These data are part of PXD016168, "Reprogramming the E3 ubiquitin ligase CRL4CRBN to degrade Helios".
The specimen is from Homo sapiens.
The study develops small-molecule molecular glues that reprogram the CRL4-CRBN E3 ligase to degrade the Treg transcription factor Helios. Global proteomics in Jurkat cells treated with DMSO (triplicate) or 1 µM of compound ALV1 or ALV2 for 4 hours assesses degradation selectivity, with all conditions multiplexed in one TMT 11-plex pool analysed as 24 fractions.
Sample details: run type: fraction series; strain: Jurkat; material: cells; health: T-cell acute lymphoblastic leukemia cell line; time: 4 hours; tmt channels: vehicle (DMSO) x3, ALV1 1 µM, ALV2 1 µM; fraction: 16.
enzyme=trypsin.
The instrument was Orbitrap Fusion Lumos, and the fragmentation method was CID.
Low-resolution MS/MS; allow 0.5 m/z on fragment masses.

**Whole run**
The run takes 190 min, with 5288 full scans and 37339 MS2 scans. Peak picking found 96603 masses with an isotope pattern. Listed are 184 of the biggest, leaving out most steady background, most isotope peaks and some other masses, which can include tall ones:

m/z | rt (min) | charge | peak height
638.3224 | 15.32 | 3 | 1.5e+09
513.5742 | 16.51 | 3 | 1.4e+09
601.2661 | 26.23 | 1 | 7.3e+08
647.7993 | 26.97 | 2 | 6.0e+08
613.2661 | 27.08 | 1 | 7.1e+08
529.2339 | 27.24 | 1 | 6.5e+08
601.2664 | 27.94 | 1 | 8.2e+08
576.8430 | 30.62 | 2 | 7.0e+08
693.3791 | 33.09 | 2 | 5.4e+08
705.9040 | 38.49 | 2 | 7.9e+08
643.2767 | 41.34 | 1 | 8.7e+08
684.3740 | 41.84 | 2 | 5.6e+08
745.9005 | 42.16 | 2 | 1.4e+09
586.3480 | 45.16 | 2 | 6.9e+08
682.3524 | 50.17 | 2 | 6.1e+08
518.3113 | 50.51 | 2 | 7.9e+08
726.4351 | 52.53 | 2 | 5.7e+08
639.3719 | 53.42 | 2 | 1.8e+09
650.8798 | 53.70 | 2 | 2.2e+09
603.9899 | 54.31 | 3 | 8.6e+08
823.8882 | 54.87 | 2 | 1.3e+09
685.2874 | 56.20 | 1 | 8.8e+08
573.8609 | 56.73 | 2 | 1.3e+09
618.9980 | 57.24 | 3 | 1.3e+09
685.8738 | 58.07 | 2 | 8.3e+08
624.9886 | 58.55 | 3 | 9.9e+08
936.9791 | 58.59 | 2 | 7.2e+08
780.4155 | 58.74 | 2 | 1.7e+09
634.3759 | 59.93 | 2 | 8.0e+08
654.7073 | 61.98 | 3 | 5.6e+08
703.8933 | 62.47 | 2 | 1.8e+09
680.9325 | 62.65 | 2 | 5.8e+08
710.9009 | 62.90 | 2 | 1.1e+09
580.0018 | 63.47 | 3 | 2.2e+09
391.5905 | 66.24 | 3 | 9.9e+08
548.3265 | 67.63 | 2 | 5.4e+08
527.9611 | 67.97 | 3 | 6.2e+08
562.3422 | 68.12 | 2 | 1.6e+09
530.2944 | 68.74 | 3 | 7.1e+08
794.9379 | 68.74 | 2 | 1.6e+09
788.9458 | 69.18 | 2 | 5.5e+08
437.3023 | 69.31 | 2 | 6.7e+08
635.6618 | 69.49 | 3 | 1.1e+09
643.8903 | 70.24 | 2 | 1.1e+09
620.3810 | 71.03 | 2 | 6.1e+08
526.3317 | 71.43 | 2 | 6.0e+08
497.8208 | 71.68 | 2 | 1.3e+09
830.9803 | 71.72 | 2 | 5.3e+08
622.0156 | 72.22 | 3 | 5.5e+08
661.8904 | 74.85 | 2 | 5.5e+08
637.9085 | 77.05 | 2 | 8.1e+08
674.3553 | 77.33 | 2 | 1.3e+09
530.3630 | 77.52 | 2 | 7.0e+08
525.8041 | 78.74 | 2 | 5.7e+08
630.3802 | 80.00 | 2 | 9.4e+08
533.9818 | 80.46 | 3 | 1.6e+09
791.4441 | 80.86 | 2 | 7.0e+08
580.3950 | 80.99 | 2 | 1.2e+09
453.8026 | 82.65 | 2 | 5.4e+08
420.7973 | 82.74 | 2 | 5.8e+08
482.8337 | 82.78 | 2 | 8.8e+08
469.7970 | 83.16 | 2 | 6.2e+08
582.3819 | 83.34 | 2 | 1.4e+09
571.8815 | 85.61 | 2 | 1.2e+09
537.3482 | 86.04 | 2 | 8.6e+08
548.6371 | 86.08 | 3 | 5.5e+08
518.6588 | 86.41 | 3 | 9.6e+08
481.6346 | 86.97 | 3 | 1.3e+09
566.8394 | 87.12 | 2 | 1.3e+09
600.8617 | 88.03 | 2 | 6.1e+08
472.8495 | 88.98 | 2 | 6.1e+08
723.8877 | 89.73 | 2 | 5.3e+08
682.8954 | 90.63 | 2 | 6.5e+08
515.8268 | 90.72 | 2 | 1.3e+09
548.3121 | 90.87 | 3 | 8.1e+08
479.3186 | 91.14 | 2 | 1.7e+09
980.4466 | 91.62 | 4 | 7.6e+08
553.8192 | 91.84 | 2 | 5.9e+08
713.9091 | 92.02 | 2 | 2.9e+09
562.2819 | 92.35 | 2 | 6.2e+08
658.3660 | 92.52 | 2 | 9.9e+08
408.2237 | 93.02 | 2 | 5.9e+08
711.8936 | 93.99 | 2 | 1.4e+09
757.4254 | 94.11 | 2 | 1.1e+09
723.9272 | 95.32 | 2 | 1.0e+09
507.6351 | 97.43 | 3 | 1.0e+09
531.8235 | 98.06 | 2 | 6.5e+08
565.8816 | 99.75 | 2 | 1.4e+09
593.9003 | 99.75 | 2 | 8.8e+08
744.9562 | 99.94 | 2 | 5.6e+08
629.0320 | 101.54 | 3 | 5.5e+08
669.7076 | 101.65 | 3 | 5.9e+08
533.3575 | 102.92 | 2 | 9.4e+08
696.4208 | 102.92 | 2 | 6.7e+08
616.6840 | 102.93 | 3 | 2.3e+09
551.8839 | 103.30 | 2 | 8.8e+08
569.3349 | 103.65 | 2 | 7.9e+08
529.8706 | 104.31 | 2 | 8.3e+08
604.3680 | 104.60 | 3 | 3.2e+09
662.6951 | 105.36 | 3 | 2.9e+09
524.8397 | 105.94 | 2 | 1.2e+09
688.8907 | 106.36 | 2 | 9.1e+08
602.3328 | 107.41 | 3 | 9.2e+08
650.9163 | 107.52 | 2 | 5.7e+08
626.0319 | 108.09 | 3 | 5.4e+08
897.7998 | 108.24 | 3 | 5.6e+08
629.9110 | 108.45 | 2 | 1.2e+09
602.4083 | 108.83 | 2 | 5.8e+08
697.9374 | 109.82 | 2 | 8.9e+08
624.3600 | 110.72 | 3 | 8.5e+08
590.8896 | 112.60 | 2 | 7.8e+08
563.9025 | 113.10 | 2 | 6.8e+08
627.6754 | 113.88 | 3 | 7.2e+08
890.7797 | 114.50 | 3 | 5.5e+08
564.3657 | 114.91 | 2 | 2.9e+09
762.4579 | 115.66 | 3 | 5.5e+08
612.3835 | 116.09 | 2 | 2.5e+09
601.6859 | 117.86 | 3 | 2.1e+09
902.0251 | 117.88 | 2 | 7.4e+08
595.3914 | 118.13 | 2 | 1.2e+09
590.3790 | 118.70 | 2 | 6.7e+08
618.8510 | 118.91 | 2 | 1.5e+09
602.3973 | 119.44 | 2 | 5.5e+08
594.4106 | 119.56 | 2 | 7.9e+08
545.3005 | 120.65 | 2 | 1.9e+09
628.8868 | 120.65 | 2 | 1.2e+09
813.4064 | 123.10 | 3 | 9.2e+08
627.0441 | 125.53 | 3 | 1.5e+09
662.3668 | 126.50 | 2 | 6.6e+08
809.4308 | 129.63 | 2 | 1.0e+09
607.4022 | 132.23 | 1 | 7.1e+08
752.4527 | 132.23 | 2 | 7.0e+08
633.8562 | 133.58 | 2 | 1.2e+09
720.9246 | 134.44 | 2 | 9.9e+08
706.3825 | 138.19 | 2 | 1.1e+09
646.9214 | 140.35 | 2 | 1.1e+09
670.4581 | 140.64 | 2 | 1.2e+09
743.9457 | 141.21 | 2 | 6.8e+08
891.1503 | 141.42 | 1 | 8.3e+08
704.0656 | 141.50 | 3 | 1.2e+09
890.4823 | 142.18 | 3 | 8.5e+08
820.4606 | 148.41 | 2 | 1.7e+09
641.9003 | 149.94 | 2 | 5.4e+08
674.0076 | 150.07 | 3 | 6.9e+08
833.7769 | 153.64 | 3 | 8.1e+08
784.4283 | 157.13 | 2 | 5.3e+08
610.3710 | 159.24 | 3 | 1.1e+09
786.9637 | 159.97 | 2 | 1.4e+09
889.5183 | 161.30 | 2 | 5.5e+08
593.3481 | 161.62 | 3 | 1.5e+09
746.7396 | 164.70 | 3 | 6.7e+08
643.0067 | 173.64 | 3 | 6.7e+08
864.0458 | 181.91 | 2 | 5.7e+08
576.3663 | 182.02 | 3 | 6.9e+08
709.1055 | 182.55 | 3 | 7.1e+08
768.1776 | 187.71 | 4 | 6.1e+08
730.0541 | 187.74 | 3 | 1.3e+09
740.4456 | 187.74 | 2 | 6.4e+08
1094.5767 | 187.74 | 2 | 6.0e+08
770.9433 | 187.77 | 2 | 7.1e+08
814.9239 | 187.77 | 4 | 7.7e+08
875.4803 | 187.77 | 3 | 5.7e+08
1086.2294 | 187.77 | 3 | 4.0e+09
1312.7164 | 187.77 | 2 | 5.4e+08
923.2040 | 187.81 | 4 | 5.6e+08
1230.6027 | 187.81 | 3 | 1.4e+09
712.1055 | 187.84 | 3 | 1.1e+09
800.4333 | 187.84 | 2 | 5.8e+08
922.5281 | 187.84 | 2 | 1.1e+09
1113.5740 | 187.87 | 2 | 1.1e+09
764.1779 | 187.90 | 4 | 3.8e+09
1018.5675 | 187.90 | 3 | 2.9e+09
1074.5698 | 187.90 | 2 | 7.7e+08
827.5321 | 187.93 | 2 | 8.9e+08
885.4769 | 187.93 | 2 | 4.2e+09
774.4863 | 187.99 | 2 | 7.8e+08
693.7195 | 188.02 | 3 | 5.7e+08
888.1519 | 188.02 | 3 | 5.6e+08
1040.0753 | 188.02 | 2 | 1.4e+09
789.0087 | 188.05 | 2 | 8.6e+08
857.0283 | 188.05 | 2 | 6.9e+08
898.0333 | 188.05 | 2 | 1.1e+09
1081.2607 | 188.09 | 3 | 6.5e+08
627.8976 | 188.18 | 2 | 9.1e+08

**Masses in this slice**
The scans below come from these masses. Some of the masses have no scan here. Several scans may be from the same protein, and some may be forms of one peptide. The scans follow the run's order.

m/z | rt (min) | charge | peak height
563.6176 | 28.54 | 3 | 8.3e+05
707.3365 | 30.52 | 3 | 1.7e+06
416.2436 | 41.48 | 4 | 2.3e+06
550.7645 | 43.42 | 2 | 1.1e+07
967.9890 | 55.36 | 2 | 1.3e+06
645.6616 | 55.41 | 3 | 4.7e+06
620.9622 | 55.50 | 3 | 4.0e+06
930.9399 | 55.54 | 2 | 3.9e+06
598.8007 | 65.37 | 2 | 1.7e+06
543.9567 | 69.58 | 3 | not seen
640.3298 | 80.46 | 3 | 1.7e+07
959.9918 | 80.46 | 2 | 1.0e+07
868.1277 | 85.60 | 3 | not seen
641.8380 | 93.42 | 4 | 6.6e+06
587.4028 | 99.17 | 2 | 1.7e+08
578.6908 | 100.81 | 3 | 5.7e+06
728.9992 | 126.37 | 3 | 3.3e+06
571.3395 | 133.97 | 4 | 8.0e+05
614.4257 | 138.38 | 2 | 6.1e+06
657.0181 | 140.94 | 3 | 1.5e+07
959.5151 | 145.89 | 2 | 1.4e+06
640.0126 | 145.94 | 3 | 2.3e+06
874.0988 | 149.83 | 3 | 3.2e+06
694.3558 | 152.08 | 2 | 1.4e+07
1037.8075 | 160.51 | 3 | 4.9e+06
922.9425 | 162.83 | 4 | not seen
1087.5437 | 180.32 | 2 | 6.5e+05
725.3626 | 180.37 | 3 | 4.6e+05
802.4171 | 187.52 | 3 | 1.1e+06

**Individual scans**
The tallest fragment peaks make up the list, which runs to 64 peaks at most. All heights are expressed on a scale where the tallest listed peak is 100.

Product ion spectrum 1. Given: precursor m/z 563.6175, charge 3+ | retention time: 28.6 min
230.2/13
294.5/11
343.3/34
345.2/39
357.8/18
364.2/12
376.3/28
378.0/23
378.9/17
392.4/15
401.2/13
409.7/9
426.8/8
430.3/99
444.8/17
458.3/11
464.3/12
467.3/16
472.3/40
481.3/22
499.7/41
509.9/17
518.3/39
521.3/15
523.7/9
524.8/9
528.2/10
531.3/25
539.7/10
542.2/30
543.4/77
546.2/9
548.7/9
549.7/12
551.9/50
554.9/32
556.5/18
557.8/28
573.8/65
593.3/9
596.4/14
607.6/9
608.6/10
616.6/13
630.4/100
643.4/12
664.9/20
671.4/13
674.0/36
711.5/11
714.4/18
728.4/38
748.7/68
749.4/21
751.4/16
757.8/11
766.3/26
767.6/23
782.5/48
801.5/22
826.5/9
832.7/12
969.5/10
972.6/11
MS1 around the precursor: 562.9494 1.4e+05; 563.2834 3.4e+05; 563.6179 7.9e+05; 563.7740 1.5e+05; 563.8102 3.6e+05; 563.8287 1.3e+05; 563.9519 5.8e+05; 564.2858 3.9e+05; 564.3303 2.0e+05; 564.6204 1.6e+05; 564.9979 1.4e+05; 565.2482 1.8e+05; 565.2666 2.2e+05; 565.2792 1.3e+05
Sequence: (tmt)-HFEASC(cam)GQLSPAR, almost certain
From: AP-4 complex accessory subunit Tepsin (TEPSIN, Q96N21)
Assigned peaks: 343.3: y3, 357.8: b4 2+, 430.3: y4, 444.8: y8 2+, 472.3: b6-H2O 2+, 481.3: b6 2+, 509.9: b7 2+, 543.4: y5, 557.8: p-H2O 3+, 573.8: b8 2+, 630.4: b9 2+, 643.4: b3, 664.9: b10-H2O 2+, 671.4: y6, 674.0: b10 2+, 714.4: b4, 728.4: y7, 801.5: b5

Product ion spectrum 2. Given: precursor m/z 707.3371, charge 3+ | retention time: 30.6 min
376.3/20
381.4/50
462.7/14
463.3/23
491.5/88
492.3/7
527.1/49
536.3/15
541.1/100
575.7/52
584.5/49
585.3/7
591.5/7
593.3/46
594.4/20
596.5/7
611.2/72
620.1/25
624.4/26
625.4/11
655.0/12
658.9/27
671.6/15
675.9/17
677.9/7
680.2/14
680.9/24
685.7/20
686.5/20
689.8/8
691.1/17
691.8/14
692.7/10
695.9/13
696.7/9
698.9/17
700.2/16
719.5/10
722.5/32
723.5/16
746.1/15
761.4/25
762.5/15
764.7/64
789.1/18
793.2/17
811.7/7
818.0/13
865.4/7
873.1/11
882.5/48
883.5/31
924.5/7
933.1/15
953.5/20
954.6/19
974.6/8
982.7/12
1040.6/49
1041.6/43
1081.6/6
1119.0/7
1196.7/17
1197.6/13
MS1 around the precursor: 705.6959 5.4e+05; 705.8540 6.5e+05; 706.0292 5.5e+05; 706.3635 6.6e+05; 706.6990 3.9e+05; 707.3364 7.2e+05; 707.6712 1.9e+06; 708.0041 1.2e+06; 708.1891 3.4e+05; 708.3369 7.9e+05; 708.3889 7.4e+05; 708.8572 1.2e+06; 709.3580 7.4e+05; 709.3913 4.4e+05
Sequence: (tmt)-SSGYHYGVSAC(cam)EGC(cam)K(tmt), almost certain
From: Retinoic acid receptor beta (RARB, P10826) (or a close relative)
Assigned peaks: 376.3: y1 or a2, 381.4: b5 2+, 462.7: b6 2+, 491.5: b7 2+, 536.3: y2, 541.1: b8 2+, 584.5: b9 2+, 593.3: y3, 594.4: y3 isotope, 620.1: b10 2+, 624.4: b4, 625.4: b4 isotope, 691.1: b11-H2O 2+, 700.2: b11 2+, 722.5: y4, 723.5: y4 isotope, 761.4: b5, 762.5: b5 isotope, 764.7: b12 2+, 793.2: b13 2+, 865.4: y5-NH3, 873.1: b14 2+, 882.5: y5, 883.5: y5 isotope, 924.5: b6, 953.5: y6, 1040.6: y7, 1196.7: y9, 1197.6: y9 isotope

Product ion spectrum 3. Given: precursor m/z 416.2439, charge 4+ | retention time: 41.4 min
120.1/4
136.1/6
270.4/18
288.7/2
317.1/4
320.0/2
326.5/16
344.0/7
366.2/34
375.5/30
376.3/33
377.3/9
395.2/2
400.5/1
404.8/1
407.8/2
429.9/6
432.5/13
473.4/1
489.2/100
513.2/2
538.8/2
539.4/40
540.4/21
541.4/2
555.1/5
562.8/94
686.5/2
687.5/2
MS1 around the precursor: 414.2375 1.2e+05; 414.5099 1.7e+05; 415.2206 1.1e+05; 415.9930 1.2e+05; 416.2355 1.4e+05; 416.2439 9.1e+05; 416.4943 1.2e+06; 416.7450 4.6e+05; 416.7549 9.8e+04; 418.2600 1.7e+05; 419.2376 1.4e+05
Sequence: (tmt)-HRDPQLFYK(tmt), almost certain
From: Vacuolar protein sorting-associated protein 18 homolog (VPS18, Q9P253)
Assigned peaks: 120.1: immonium F, 136.1: immonium Y, 270.4: y2 2+, 320.0: b3 2+, 326.5: b6 3+, 344.0: y3 2+, 375.5: b7 3+, 376.3: y1, 377.3: y1 isotope, 429.9: b8 3+, 432.5: b5 2+, 489.2: b6 2+, 539.4: y2, 562.8: b7 2+

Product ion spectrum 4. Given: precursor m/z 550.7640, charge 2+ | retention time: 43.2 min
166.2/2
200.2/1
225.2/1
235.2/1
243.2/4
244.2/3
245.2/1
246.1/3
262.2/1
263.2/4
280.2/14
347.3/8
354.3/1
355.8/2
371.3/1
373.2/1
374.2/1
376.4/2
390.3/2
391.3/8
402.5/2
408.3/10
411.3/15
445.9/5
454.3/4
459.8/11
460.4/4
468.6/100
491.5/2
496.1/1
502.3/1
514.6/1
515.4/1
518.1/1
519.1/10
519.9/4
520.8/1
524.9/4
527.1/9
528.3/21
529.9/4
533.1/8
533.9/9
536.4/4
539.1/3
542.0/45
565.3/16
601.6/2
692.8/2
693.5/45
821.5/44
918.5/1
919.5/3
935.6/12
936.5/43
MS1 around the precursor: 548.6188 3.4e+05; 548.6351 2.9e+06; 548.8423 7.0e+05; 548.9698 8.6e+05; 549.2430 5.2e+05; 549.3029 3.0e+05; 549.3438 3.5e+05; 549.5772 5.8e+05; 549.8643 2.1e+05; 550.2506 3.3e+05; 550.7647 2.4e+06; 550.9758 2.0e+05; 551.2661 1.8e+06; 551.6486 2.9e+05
Sequence: (tmt)-DGYQQNF, almost certain
From: Caprin-1 (CAPRIN1, Q14444)
Assigned peaks: 166.2: y1, 263.2: y2-NH3, 280.2: y2, 390.3: y3-H2O, 391.3: y3-NH3, 408.3: y3, 536.4: y4, 542.0: p-H2O 2+, 565.3: b3, 693.5: b4, 821.5: b5, 935.6: b6

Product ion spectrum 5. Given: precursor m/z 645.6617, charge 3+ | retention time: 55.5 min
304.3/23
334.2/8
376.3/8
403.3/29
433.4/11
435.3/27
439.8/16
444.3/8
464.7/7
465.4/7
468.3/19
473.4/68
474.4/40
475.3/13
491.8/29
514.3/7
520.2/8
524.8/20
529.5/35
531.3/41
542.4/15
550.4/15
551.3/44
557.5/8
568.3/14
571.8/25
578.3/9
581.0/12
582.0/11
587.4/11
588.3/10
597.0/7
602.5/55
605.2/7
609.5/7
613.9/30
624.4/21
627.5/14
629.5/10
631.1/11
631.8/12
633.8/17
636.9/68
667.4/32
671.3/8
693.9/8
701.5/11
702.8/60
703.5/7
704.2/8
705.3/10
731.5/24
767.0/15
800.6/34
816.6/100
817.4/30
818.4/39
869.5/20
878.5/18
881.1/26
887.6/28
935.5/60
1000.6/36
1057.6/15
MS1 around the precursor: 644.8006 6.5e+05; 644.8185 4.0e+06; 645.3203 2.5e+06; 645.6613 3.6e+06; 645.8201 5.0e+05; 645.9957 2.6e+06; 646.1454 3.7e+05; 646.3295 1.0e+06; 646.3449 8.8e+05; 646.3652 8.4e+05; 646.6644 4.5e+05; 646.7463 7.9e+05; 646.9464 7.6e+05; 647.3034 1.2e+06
Sequence: (tmt)-ALQEESLGM(ox)EAQVER, almost certain
From: Kinesin-like protein KIF18B (KIF18B, Q86Y91)
Assigned peaks: 304.3: y2, 403.3: y3, 439.8: y7 2+, 468.3: y8 2+, 491.8: b7-H2O 2+, 524.8: y9 2+, 529.5: b8 2+, 531.3: y4, 542.4: b3, 568.3: y10 2+, 602.5: y5, 667.4: b10 2+, 702.8: b11 2+, 731.5: y6, 767.0: b12 2+, 800.6: b5, 816.6: b13 2+, 818.4: y14 2+, 869.5: b6-H2O, 878.5: y7, 881.1: b14 2+, 887.6: b6, 935.5: y8, 1000.6: b7, 1057.6: b8

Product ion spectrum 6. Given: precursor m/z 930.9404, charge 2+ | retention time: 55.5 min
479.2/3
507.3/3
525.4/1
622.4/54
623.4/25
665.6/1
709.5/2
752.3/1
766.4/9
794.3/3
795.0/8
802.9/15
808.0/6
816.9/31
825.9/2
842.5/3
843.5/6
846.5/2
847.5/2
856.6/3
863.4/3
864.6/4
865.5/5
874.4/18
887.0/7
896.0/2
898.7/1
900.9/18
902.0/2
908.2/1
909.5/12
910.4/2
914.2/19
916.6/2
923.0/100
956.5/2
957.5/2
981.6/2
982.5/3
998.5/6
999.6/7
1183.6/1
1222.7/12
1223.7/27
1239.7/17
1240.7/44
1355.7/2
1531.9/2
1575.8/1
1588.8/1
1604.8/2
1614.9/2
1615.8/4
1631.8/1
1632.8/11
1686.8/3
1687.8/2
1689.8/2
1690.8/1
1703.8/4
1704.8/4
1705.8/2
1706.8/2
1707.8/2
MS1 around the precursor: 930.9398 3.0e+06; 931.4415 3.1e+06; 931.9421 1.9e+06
Sequence: (tmt)-GGYDGYRPSFSNTPN, almost certain
From: Caprin-1 (CAPRIN1, Q14444)
Assigned peaks: 479.2: a3, 507.3: b3, 622.4: b4, 623.4: b4 isotope, 766.4: y7, 842.5: b6, 846.5: y8-NH3, 863.4: y8, 981.6: b7-NH3, 998.5: b7, 1222.7: y11-NH3, 1239.7: y11, 1631.8: b13

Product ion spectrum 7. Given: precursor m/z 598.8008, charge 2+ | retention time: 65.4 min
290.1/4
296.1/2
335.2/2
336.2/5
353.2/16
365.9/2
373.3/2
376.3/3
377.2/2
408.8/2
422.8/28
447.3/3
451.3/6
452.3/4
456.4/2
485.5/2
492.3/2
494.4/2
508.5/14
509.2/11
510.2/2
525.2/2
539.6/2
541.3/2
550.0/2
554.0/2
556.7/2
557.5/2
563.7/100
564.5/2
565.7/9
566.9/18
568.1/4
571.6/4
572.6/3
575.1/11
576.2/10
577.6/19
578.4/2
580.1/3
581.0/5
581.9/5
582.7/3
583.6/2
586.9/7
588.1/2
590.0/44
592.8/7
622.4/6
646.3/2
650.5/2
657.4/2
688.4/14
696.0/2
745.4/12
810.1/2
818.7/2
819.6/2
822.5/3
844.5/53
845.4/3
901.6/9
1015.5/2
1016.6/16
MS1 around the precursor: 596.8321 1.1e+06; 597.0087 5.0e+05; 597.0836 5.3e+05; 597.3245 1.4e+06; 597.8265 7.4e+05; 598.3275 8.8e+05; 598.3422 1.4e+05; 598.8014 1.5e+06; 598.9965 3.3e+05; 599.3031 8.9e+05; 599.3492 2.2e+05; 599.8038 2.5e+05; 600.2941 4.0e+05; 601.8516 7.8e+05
Sequence: (tmt)-C(cam)GQLGVGNY, almost certain
From: Serine/threonine-protein kinase Nek9 (NEK9, Q8TD19)
Assigned peaks: 296.1: y2, 336.2: y3-NH3, 353.2: y3, 447.3: b2, 492.3: y5-NH3, 509.2: y5, 510.2: y5 isotope, 575.1: b3, 590.0: p-H2O 2+, 622.4: y6, 688.4: b4, 745.4: b5, 844.5: b6, 845.4: b6 isotope, 901.6: b7, 1015.5: b8

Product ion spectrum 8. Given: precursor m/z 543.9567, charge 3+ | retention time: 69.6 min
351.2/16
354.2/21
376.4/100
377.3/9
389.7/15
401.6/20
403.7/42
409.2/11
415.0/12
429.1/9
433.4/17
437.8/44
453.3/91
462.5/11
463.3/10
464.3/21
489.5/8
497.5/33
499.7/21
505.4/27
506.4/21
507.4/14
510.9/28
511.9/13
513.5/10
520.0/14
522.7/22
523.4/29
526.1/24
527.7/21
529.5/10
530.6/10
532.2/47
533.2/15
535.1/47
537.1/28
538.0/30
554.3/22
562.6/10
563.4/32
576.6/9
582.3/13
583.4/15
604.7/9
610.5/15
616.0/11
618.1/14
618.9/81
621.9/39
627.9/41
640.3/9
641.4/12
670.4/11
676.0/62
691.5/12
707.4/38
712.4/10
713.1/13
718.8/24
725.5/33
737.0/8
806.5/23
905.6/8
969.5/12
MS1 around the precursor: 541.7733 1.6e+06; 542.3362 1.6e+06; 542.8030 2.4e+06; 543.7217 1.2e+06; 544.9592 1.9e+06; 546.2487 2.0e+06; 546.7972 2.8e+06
Sequence: (tmt)-DSQM(ox)VVDSFK(tmt), almost certain
From: Formin-binding protein 1-like (FNBP1L, Q5T0N5)
Assigned peaks: 376.4: y1, 377.3: y1 isotope, 403.7: b5 2+, 453.3: b6 2+, 462.5: y6 2+, 505.4: y2-H2O, 510.9: b7 2+, 523.4: y2, 554.3: b8 2+, 610.5: y3, 618.9: b9-H2O 2+, 627.9: b9 2+, 707.4: b4, 725.5: y4, 806.5: b5, 905.6: b6 or y6-H2O

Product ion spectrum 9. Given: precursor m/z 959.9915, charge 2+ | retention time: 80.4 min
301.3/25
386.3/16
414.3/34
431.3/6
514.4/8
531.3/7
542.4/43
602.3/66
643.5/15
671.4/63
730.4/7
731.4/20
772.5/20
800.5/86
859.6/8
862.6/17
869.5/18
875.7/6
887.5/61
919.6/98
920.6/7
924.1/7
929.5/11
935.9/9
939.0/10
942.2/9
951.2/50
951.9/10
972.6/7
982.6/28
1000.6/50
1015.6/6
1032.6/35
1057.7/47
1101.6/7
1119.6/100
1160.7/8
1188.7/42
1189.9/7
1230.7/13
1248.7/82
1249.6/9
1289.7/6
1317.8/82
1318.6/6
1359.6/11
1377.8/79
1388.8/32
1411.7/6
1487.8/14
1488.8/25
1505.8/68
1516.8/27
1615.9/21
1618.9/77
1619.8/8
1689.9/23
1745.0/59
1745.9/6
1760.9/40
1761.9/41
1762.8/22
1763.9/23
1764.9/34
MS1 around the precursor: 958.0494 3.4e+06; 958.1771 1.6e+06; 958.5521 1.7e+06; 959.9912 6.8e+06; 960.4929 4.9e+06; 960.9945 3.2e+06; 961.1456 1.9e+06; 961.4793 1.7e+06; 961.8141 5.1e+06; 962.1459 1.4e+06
Against scan 5, the neutral mass is about 15.99 Da lighter. Recurring here: scan 5's b3, b5, b6, b7, b8, y4, y5 and y6. Shifted by that mass: scan 5's y7 to 862.6, y8 to 919.6.
Sequence: (tmt)-ALQEESLGMEAQVER, almost certain
From: Kinesin-like protein KIF18B (KIF18B, Q86Y91)
Assigned peaks: 301.3: b1, 386.3: y3-NH3 or a2, 414.3: b2, 514.4: a3, 531.3: y4, 542.4: b3, 602.3: y5, 643.5: a4, 671.4: b4, 731.4: y6, 772.5: a5, 800.5: b5, 859.6: a6, 862.6: y7, 869.5: b6-H2O, 887.5: b6, 919.6: y8, 920.6: y8 isotope, 951.2: p-H2O 2+, 951.9: p-NH3 2+, 972.6: a7, 982.6: b7-H2O, 1000.6: b7, 1015.6: y9-NH3, 1032.6: y9, 1057.7: b8, 1101.6: y10-H2O, 1119.6: y10, 1160.7: a9, 1188.7: b9, 1189.9: b9 isotope, 1230.7: y11-H2O, 1248.7: y11, 1249.6: y11 isotope, 1289.7: a10, 1317.8: b10, 1318.6: b10 isotope, 1359.6: y12-H2O, 1377.8: y12, 1388.8: b11, 1487.8: y13-H2O, 1488.8: y13-NH3, 1505.8: y13, 1516.8: b12, 1615.9: b13, 1618.9: y14, 1619.8: y14 isotope, 1745.0: b14, 1745.9: b14 isotope

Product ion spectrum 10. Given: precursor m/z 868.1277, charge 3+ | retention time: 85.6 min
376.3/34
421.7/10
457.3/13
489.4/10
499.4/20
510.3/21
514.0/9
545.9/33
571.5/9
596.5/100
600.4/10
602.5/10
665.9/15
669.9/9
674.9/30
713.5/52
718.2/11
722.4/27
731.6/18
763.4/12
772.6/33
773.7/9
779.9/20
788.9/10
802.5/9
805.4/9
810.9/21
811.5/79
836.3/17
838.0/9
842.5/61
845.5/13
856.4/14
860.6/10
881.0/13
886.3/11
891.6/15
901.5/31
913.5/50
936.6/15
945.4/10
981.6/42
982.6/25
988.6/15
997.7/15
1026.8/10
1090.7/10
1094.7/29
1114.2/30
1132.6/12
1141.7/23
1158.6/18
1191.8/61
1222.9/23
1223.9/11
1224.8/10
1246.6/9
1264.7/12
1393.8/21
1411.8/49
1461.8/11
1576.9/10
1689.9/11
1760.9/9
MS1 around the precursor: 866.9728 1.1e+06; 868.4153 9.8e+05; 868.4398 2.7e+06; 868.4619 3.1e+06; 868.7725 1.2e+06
Sequence: (tmt)-QQNYQQASSFPPHEELLK(tmt), almost certain
From: Kinectin (KTN1, Q86UP2)
Assigned peaks: 376.3: y1, 489.4: y2, 545.9: b7 2+, 571.5: y13 3+, 596.5: y8 2+, 600.4: b3, 602.5: y3, 669.9: y9 2+, 713.5: y10 2+, 731.6: y4, 763.4: b4, 856.4: y13 2+, 860.6: y5, 891.6: b5, 936.6: b14 2+, 997.7: y6, 1090.7: b7, 1094.7: y7, 1114.2: b17 2+ or y17-H2O 2+, 1191.8: y8, 1264.7: b9, 1393.8: b10-H2O, 1411.8: b10

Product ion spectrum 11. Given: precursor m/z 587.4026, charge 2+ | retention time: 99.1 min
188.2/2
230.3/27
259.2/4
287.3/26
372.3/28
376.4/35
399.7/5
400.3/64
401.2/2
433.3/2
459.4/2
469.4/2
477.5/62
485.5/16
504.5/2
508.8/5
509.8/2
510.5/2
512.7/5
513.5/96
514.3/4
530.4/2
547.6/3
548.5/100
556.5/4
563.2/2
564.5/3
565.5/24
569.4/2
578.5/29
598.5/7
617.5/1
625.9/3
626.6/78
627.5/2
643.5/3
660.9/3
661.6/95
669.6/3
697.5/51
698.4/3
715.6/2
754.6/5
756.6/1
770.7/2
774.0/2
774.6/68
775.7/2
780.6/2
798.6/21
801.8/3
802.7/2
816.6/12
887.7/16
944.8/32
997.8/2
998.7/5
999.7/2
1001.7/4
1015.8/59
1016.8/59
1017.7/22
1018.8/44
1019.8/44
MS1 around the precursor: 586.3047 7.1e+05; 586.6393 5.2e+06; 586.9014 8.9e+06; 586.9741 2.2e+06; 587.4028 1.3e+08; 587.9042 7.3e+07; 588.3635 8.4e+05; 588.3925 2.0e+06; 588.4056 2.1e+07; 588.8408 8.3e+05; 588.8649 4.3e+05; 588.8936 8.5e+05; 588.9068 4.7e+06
Sequence: (tmt)-GLLLATK(tmt), almost certain
From: E3 ubiquitin-protein ligase BRE1B (RNF40, O75150)
Assigned peaks: 259.2: a1, 287.3: b1, 372.3: a2, 376.4: y1, 400.3: b2, 401.2: b2 isotope, 459.4: y2-H2O, 477.5: y2, 485.5: a3, 513.5: b3, 514.3: b3 isotope, 530.4: y3-H2O, 548.5: y3, 578.5: p-H2O 2+, 598.5: a4, 626.6: b4, 627.5: b4 isotope, 643.5: y4-H2O, 661.6: y4, 669.6: a5, 697.5: b5, 698.4: b5 isotope, 756.6: y5-H2O, 770.7: a6, 774.6: y5, 775.7: y5 isotope, 780.6: b6-H2O, 798.6: b6, 887.7: y6

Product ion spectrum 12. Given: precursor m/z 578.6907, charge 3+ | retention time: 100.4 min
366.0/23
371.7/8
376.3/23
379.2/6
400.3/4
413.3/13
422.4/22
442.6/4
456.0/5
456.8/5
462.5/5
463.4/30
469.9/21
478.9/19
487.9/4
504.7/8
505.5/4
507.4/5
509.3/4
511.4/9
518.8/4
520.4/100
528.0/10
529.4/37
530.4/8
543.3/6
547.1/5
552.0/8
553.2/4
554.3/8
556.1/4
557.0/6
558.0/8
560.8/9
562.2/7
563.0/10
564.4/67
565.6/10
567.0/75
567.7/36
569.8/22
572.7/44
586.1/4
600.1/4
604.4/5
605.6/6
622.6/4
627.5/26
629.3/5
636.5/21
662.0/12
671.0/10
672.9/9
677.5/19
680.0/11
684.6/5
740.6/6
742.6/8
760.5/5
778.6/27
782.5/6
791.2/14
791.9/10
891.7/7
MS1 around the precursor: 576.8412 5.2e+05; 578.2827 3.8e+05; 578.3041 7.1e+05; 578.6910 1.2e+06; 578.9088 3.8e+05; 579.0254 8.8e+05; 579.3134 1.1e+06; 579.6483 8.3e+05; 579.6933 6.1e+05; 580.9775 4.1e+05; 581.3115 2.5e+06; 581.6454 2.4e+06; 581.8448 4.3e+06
Sequence: (tmt)-LYVHTLTITSK(tmt), almost certain
From: GPI-anchor transamidase component PIGT (PIGT, Q969N2)
Assigned peaks: 371.7: b4 2+, 376.3: y1, 413.3: b5-H2O 2+, 422.4: b5 2+, 463.4: y2, 469.9: b6-H2O 2+, 478.9: b6 2+, 520.4: b7-H2O 2+, 529.4: b7 2+, 564.4: y3, 572.7: p-H2O 3+, 586.1: b8 2+, 605.6: b3, 627.5: b9-H2O 2+, 636.5: b9 2+, 671.0: b10-H2O 2+, 677.5: y4, 680.0: b10 2+, 742.6: b4, 778.6: y5, 891.7: y6

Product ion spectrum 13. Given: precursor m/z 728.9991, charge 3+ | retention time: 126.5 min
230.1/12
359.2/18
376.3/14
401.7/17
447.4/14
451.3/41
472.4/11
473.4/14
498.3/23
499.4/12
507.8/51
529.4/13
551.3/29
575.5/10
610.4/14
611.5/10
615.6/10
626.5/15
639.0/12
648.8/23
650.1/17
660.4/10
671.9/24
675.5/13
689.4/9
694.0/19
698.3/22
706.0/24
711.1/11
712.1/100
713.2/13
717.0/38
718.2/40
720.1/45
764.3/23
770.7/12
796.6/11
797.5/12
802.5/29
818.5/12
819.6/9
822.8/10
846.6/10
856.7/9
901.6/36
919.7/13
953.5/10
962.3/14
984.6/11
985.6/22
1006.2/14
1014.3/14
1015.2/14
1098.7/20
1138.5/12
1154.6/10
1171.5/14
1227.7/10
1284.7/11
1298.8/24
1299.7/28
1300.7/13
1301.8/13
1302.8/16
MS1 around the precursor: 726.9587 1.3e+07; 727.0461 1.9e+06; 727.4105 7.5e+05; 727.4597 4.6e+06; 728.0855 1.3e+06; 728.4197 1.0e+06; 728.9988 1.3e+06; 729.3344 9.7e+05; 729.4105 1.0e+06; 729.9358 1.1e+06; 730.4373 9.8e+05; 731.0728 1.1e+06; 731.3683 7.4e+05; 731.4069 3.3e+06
Sequence: unidentified

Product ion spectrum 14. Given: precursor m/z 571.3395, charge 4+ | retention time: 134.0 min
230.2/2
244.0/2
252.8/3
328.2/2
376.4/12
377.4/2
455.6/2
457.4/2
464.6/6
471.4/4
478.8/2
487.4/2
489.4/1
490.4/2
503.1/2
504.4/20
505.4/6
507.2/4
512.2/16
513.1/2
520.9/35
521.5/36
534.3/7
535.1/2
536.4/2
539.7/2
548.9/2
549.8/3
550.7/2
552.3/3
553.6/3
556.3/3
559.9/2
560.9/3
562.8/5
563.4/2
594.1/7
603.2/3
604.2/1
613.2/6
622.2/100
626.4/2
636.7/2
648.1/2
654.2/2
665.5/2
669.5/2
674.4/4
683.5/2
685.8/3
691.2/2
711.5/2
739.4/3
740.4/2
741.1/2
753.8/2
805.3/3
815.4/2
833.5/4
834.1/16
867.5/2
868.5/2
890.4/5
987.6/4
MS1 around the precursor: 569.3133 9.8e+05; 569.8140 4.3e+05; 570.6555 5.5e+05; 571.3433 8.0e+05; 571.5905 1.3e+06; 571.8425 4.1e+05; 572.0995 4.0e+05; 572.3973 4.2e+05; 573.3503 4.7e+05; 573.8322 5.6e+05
Sequence: EVIDLLK(tmt)PDQVEGIQK(tmt), almost certain
From: Kinectin (KTN1, Q86UP2)
Assigned peaks: 376.4: y1, 377.4: y1 isotope, 487.4: y2-NH3, 504.4: y2, 505.4: y2 isotope, 512.2: b7-H2O 2+, 520.9: b7 2+, 552.3: b5-H2O, 622.2: y9 2+, 665.5: b6-H2O, 674.4: y4, 683.5: b6

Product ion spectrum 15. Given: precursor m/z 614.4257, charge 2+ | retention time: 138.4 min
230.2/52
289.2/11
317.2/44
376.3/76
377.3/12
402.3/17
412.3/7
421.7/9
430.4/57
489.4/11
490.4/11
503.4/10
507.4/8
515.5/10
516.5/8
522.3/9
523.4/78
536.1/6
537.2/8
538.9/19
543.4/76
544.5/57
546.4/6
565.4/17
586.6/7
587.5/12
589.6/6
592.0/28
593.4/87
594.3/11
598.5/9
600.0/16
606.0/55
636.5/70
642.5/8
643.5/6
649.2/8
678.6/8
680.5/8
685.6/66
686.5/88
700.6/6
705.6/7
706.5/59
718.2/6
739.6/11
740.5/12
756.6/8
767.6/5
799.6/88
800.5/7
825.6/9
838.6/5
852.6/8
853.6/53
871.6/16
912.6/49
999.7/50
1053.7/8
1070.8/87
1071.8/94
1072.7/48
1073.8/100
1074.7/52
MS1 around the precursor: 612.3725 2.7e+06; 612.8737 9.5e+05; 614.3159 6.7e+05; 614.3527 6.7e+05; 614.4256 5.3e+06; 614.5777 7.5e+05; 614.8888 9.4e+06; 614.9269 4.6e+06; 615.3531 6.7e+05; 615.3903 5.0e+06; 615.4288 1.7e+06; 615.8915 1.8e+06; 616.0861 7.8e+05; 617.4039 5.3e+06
Sequence: (tmt)-SLIVPLK(tmt), about even / (tmt)-SLLVPIK(tmt), about even / (tmt)-SLIPVIK(tmt), less likely
From: Molecular chaperone MKKS (MKKS, Q9NPJ1) (or a close relative), if the peptide is right
Assigned peaks under the best match: 289.2: a1, 317.2: b1, 376.3: y1, 377.3: y1 isotope, 402.3: a2, 412.3: b2-H2O, 430.4: b2, 489.4: y2, 515.5: a3, 543.4: b3, 586.6: y3, 642.5: b4, 685.6: y4, 739.6: b5, 852.6: b6

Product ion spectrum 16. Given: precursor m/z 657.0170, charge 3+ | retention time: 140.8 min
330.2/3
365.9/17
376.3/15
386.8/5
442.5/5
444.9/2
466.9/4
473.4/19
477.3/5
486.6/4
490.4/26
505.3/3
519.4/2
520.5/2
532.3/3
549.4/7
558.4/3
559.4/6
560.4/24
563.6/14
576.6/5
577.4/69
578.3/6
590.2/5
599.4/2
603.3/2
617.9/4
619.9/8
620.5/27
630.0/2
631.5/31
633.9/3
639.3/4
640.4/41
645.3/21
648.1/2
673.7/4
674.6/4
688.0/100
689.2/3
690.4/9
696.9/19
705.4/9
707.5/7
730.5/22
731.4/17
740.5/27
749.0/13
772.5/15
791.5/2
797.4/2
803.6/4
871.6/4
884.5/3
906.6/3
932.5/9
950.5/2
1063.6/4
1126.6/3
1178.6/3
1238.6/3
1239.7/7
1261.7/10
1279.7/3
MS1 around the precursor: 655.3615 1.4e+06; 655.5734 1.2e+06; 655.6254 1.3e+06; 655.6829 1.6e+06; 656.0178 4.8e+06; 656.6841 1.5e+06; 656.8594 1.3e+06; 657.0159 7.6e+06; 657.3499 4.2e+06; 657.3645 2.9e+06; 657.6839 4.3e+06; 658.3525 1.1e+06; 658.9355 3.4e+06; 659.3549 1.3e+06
Sequence: (tmt)-GIC(cam)VIC(cam)MDTISNK(tmt), almost certain
From: E3 ubiquitin-protein ligase DTX3L (DTX3L, Q8TDB6)
Assigned peaks: 376.3: y1, 466.9: b6 2+, 473.4: y2-NH3, 490.4: y2, 519.4: y7 2+, 559.4: y3-H2O, 560.4: b3 or y3-NH3, 577.4: y3, 578.3: y3 isotope, 599.4: y8 2+, 631.5: b9-H2O 2+, 640.4: b9 2+, 688.0: b10-H2O 2+, 690.4: y4, 705.4: y10 2+, 740.5: b11 2+, 772.5: b5, 791.5: y5, 797.4: b12 2+, 906.6: y6, 932.5: b6, 1063.6: b7, 1178.6: b8, 1261.7: b9-H2O, 1279.7: b9

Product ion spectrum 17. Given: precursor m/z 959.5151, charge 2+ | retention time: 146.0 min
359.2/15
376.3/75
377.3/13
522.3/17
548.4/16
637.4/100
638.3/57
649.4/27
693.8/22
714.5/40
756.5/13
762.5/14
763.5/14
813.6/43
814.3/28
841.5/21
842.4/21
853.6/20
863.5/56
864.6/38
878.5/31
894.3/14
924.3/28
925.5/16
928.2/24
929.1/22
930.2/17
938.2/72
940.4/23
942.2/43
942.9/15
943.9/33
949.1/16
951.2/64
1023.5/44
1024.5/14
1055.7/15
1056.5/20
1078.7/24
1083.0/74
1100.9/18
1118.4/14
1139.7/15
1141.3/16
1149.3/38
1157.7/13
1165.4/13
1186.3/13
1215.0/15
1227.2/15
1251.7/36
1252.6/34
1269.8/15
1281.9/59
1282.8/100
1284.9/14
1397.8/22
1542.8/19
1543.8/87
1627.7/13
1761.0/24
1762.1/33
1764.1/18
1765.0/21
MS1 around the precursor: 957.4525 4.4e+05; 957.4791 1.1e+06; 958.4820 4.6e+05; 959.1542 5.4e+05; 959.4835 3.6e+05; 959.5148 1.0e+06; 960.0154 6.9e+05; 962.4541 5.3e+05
Sequence: (tmt)-EYDGFTITITGDK(tmt), almost certain
From: Tetratricopeptide repeat protein 13 (TTC13, Q8NBP0)
Assigned peaks: 359.2: b1, 376.3: y1, 377.3: y1 isotope, 522.3: b2, 548.4: y3, 637.4: b3, 649.4: y4, 762.5: y5, 841.5: b5, 863.5: y6, 864.6: y6 isotope, 1055.7: b7, 1251.7: b9-H2O, 1252.6: b9-H2O isotope, 1269.8: b9, 1281.9: y10, 1542.8: b12 or y12-NH3

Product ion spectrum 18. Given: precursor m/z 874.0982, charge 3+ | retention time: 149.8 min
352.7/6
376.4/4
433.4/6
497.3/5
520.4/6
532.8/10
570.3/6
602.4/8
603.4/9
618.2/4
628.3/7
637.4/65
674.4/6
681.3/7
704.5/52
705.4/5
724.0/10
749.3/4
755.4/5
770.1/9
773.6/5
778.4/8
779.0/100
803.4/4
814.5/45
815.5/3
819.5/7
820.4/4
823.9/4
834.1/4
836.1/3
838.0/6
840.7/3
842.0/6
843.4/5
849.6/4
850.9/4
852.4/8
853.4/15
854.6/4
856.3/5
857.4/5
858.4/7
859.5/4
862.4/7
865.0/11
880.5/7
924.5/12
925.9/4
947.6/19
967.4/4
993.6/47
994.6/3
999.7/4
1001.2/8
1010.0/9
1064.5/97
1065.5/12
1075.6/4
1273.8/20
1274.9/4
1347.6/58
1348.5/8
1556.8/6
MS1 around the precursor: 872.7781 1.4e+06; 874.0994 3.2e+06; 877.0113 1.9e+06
Sequence: (tmt)-SDGEMMIAPWPTQAGDPSSGK(tmt), almost certain
From: ATPase SWSAP1 (SWSAP1, Q6NVH7)
Assigned peaks: 376.4: y1, 433.4: y2, 520.4: y3, 532.8: b8 2+, 618.2: b4, 637.4: y11 2+, 674.4: b10 2+, 704.5: y5, 705.4: y5 isotope, 749.3: b5, 770.1: y13-H2O 2+, 773.6: b12 2+, 779.0: y13 2+, 814.5: y14 2+, 819.5: y6, 820.4: y6 isotope, 852.4: a6, 858.4: y7-H2O, 862.4: b6-H2O, 880.5: b6, 947.6: y8, 993.6: b7, 994.6: b7 isotope, 1064.5: b8, 1065.5: b8 isotope, 1075.6: y9, 1273.8: y11, 1274.9: y11 isotope, 1347.6: b10, 1348.5: b10 isotope, 1556.8: y13

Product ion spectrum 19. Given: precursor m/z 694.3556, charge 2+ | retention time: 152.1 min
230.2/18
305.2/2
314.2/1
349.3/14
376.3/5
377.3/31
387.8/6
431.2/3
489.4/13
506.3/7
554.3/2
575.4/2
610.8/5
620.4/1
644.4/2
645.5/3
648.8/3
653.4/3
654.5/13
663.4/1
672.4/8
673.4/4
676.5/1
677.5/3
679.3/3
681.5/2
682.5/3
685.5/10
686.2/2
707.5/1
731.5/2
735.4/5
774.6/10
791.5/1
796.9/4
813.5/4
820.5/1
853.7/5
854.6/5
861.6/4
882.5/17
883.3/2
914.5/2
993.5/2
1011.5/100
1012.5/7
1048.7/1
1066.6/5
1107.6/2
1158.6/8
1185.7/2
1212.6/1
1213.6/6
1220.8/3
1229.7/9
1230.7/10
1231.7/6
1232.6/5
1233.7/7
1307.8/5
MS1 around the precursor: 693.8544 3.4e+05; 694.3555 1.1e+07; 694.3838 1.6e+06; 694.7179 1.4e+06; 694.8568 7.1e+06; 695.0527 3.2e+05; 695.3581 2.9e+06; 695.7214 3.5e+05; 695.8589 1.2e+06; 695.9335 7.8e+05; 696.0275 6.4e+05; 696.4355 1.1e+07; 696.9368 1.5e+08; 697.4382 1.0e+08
Sequence: (tmt)-FPTC(cam)FPSFR, almost certain
From: Anaphase-promoting complex subunit 4 (ANAPC4, Q9UJX5)
Assigned peaks: 349.3: a1, 377.3: b1, 489.4: y4-NH3, 575.4: b3, 653.4: y5, 685.5: p-H2O 2+, 735.4: b4, 813.5: y6, 882.5: b5, 914.5: y7, 993.5: y8-H2O, 1011.5: y8, 1012.5: y8 isotope, 1066.6: b7, 1213.6: b8

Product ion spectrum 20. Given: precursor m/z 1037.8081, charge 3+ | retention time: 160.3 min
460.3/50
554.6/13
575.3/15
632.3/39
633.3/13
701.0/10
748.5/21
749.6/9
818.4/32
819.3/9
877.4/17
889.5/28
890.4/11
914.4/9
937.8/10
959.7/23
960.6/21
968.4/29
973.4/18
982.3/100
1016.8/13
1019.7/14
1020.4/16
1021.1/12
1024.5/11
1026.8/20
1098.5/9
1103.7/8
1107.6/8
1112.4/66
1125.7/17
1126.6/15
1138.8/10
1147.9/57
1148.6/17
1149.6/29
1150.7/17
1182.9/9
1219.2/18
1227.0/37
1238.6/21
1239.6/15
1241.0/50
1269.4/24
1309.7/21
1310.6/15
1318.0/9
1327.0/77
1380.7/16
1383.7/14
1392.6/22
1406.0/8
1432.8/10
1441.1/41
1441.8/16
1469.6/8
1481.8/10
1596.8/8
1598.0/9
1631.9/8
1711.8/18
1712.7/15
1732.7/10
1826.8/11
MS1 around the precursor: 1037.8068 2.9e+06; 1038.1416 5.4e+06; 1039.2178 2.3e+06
Sequence: (tmt)-VSC(cam)GDEFTIAATDDNHIFAWGN(deam)GGNGR, more likely than not / (tmt)-VSC(cam)GDEFTIAATDDNHIFAWGNGGN(deam)GR, less likely
The peaks do not settle the modification site.
From: Serine/threonine-protein kinase Nek9 (NEK9, Q8TD19)
Assigned peaks under the best match: 460.3: y5, 575.3: y6, 632.3: y7, 633.3: y7 isotope, 701.0: y13 2+, 748.5: b5, 749.6: b5 isotope, 818.4: y8, 819.3: y8 isotope, 877.4: b6, 889.5: y9, 890.4: y9 isotope, 937.8: y18 2+, 982.3: b16 2+, 1024.5: b7, 1107.6: b8-H2O, 1112.4: b18 2+, 1125.7: b8, 1138.8: b19-H2O 2+, 1147.9: b19 2+, 1149.6: y11, 1150.7: y11 isotope, 1182.9: y22 2+, 1238.6: b9, 1239.6: b9 isotope, 1241.0: b20 2+, 1269.4: b21 2+, 1309.7: b10, 1310.6: b10 isotope, 1327.0: b22 2+, 1380.7: b11, 1392.6: y26 2+, 1441.1: b25 2+, 1469.6: b26 2+, 1481.8: b12, 1596.8: b13, 1598.0: b13 isotope, 1711.8: b14, 1712.7: b14 isotope

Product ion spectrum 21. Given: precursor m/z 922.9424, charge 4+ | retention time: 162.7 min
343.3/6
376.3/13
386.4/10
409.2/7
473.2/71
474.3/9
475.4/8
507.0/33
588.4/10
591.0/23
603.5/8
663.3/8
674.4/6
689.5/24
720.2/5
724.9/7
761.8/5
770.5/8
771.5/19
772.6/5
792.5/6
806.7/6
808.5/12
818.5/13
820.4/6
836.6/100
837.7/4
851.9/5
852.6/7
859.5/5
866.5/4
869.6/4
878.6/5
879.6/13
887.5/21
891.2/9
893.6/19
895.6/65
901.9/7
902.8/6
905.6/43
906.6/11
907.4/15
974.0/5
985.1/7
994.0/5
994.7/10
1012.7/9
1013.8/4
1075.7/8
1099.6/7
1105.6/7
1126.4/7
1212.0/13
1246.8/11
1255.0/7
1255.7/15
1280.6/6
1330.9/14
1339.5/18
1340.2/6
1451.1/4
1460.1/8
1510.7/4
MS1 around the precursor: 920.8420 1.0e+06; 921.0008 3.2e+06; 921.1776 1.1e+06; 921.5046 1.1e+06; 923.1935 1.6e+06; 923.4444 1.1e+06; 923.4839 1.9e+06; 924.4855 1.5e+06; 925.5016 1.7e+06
Sequence: (ac)-M(ox)ESWAVSHPLNTVTEDMYTNGSPAPGSPAQVK(tmt), highly likely
From: a variant or close relative of 55 kDa erythrocyte membrane protein (MPP1, Q00013)
Assigned peaks: 376.3: y1, 386.4: y5 2+, 507.0: y8 2+, 591.0: y10 2+, 603.5: y3, 663.3: b5, 674.4: y4, 720.2: y13 2+, 770.5: y14 2+, 771.5: y5, 772.6: y5 isotope, 806.7: b14 2+, 851.9: y15 2+, 985.1: b17-H2O 2+, 994.0: b17 2+, 1012.7: y8, 1013.8: y8 isotope, 1075.7: b18 2+, 1212.0: b21 2+, 1255.0: b22 2+, 1339.5: b24 2+, 1510.7: b13

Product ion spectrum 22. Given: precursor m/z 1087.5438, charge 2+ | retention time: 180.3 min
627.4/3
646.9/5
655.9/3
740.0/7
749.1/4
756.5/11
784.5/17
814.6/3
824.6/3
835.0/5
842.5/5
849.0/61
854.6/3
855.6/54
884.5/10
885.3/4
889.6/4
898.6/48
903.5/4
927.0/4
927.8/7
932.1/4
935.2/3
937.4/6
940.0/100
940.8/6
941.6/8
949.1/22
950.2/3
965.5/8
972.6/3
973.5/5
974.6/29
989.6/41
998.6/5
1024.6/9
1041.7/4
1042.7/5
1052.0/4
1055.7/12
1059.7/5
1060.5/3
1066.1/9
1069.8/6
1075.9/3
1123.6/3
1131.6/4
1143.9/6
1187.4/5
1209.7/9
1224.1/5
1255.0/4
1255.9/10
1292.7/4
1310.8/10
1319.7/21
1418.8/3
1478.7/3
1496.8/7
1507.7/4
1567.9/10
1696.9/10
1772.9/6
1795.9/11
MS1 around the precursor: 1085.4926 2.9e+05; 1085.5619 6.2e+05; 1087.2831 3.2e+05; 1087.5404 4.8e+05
Sequence: (tmt)-HFIEVPEGATWAEVTVC(cam), almost certain
From: Tripeptidyl-peptidase 2 (TPP2, P29144)
Assigned peaks: 627.4: b3, 756.5: b4, 784.5: b12 2+, 849.0: b13 2+, 855.6: b5, 898.6: b14 2+, 940.0: b15-H2O 2+, 949.1: b15 2+, 965.5: y8, 989.6: b16-H2O 2+, 1209.7: b9, 1292.7: b10-H2O, 1310.8: b10, 1319.7: y12, 1418.8: y13, 1496.8: b11, 1567.9: b12, 1696.9: b13, 1795.9: b14

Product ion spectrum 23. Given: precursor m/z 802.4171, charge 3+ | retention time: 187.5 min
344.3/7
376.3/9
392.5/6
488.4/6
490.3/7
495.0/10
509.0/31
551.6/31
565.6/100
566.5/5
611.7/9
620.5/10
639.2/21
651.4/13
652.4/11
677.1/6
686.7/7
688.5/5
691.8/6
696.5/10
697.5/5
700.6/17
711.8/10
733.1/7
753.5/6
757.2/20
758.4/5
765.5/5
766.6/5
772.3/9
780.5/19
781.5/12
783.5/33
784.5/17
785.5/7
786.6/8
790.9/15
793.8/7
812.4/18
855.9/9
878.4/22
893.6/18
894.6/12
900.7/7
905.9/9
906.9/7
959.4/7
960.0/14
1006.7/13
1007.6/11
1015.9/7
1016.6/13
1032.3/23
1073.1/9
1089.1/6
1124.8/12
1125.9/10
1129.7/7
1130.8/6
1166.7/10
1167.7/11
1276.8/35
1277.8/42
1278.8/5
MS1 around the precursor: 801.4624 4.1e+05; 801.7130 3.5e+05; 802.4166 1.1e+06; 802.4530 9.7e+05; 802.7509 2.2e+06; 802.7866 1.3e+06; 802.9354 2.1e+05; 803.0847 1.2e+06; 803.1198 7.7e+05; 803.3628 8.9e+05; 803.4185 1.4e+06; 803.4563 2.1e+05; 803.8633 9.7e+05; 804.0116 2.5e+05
Sequence: (tmt)-ISHESPGSSQC(cam)LLEYLLSR, almost certain
From: AP-4 complex accessory subunit Tepsin (TEPSIN, Q96N21)
Assigned peaks: 392.5: b5 2+, 488.4: y4, 620.5: b10 2+, 651.4: y5, 696.5: b4, 697.5: b4 isotope, 700.6: b11 2+, 757.2: b12 2+, 765.5: b5-H2O, 780.5: y6, 781.5: y6 isotope, 783.5: b5, 784.5: b5 isotope, 812.4: y14 2+, 855.9: y15 2+, 878.4: b14 2+, 893.6: y7, 894.6: y7 isotope, 1006.7: y8, 1032.3: y18 2+, 1166.7: y9

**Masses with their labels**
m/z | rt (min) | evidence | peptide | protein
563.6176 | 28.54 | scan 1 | (tmt)-HFEASC(cam)GQLSPAR | TEPSIN
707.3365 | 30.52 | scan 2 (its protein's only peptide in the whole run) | (tmt)-SSGYHYGVSAC(cam)EGC(cam)K(tmt) | RARB (or a close relative) (rests on one peptide)
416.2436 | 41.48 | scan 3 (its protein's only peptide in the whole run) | (tmt)-HRDPQLFYK(tmt) | VPS18 (rests on one peptide)
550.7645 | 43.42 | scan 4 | (tmt)-DGYQQNF | CAPRIN1
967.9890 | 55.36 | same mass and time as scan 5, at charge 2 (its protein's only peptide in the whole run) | (tmt)-ALQEESLGM(ox)EAQVER | KIF18B (rests on one peptide)
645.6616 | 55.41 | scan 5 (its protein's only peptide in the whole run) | (tmt)-ALQEESLGM(ox)EAQVER | KIF18B (rests on one peptide)
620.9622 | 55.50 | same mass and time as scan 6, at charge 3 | (tmt)-GGYDGYRPSFSNTPN | CAPRIN1
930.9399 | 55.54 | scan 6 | (tmt)-GGYDGYRPSFSNTPN | CAPRIN1
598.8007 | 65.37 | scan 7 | (tmt)-C(cam)GQLGVGNY | NEK9
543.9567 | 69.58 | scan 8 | (tmt)-DSQM(ox)VVDSFK(tmt) | FNBP1L
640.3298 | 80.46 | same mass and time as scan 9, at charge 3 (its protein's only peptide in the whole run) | (tmt)-ALQEESLGMEAQVER | KIF18B (rests on one peptide)
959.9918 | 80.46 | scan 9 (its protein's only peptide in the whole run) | (tmt)-ALQEESLGMEAQVER | KIF18B (rests on one peptide)
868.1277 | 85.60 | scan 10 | (tmt)-QQNYQQASSFPPHEELLK(tmt) | KTN1
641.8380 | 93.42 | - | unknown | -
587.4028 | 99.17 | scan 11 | (tmt)-GLLLATK(tmt) | RNF40
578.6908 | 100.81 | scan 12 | (tmt)-LYVHTLTITSK(tmt) | PIGT
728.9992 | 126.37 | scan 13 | unknown | -
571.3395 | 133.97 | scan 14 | EVIDLLK(tmt)PDQVEGIQK(tmt) | KTN1
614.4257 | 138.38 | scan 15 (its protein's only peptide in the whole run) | (tmt)-SLIVPLK(tmt) (only a guess) | MKKS (or a close relative), if the peptide is right (rests on one peptide)
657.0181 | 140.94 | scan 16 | (tmt)-GIC(cam)VIC(cam)MDTISNK(tmt) | DTX3L
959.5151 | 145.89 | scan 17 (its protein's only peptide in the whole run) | (tmt)-EYDGFTITITGDK(tmt) | TTC13 (rests on one peptide)
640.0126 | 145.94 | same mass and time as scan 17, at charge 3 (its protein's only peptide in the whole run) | (tmt)-EYDGFTITITGDK(tmt) | TTC13 (rests on one peptide)
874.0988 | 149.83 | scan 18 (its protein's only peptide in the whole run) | (tmt)-SDGEMMIAPWPTQAGDPSSGK(tmt) | SWSAP1 (rests on one peptide)
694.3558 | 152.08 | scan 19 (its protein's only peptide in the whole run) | (tmt)-FPTC(cam)FPSFR | ANAPC4 (rests on one peptide)
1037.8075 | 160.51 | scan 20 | (tmt)-VSC(cam)GDEFTIAATDDNHIFAWGN(deam)GGNGR (site uncertain) | NEK9
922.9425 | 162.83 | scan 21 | (ac)-M(ox)ESWAVSHPLNTVTEDMYTNGSPAPGSPAQVK(tmt) | a variant or close relative of MPP1
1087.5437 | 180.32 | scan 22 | (tmt)-HFIEVPEGATWAEVTVC(cam) | TPP2
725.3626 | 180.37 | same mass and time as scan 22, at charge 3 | (tmt)-HFIEVPEGATWAEVTVC(cam) | TPP2
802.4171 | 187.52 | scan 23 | (tmt)-ISHESPGSSQC(cam)LLEYLLSR | TEPSIN

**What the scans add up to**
- Scans 1 and 23: 2 peptides of AP-4 complex accessory subunit Tepsin (TEPSIN, Q96N21). These scans cover residues 42-60 and 347-359 of its 525 residues.
- Scans 4 and 6: 2 peptides of Caprin-1 (CAPRIN1, Q14444). These scans cover residues 634-648 and 668-674 of its 709 residues.
- Scans 7 and 20: 2 peptides of Serine/threonine-protein kinase Nek9 (NEK9, Q8TD19). These scans cover residues 626-634 and 655-681 of its 979 residues.
- Scans 10 and 14: 2 peptides of Kinectin (KTN1, Q86UP2). These scans cover residues 250-265 and 982-999 of its 1357 residues.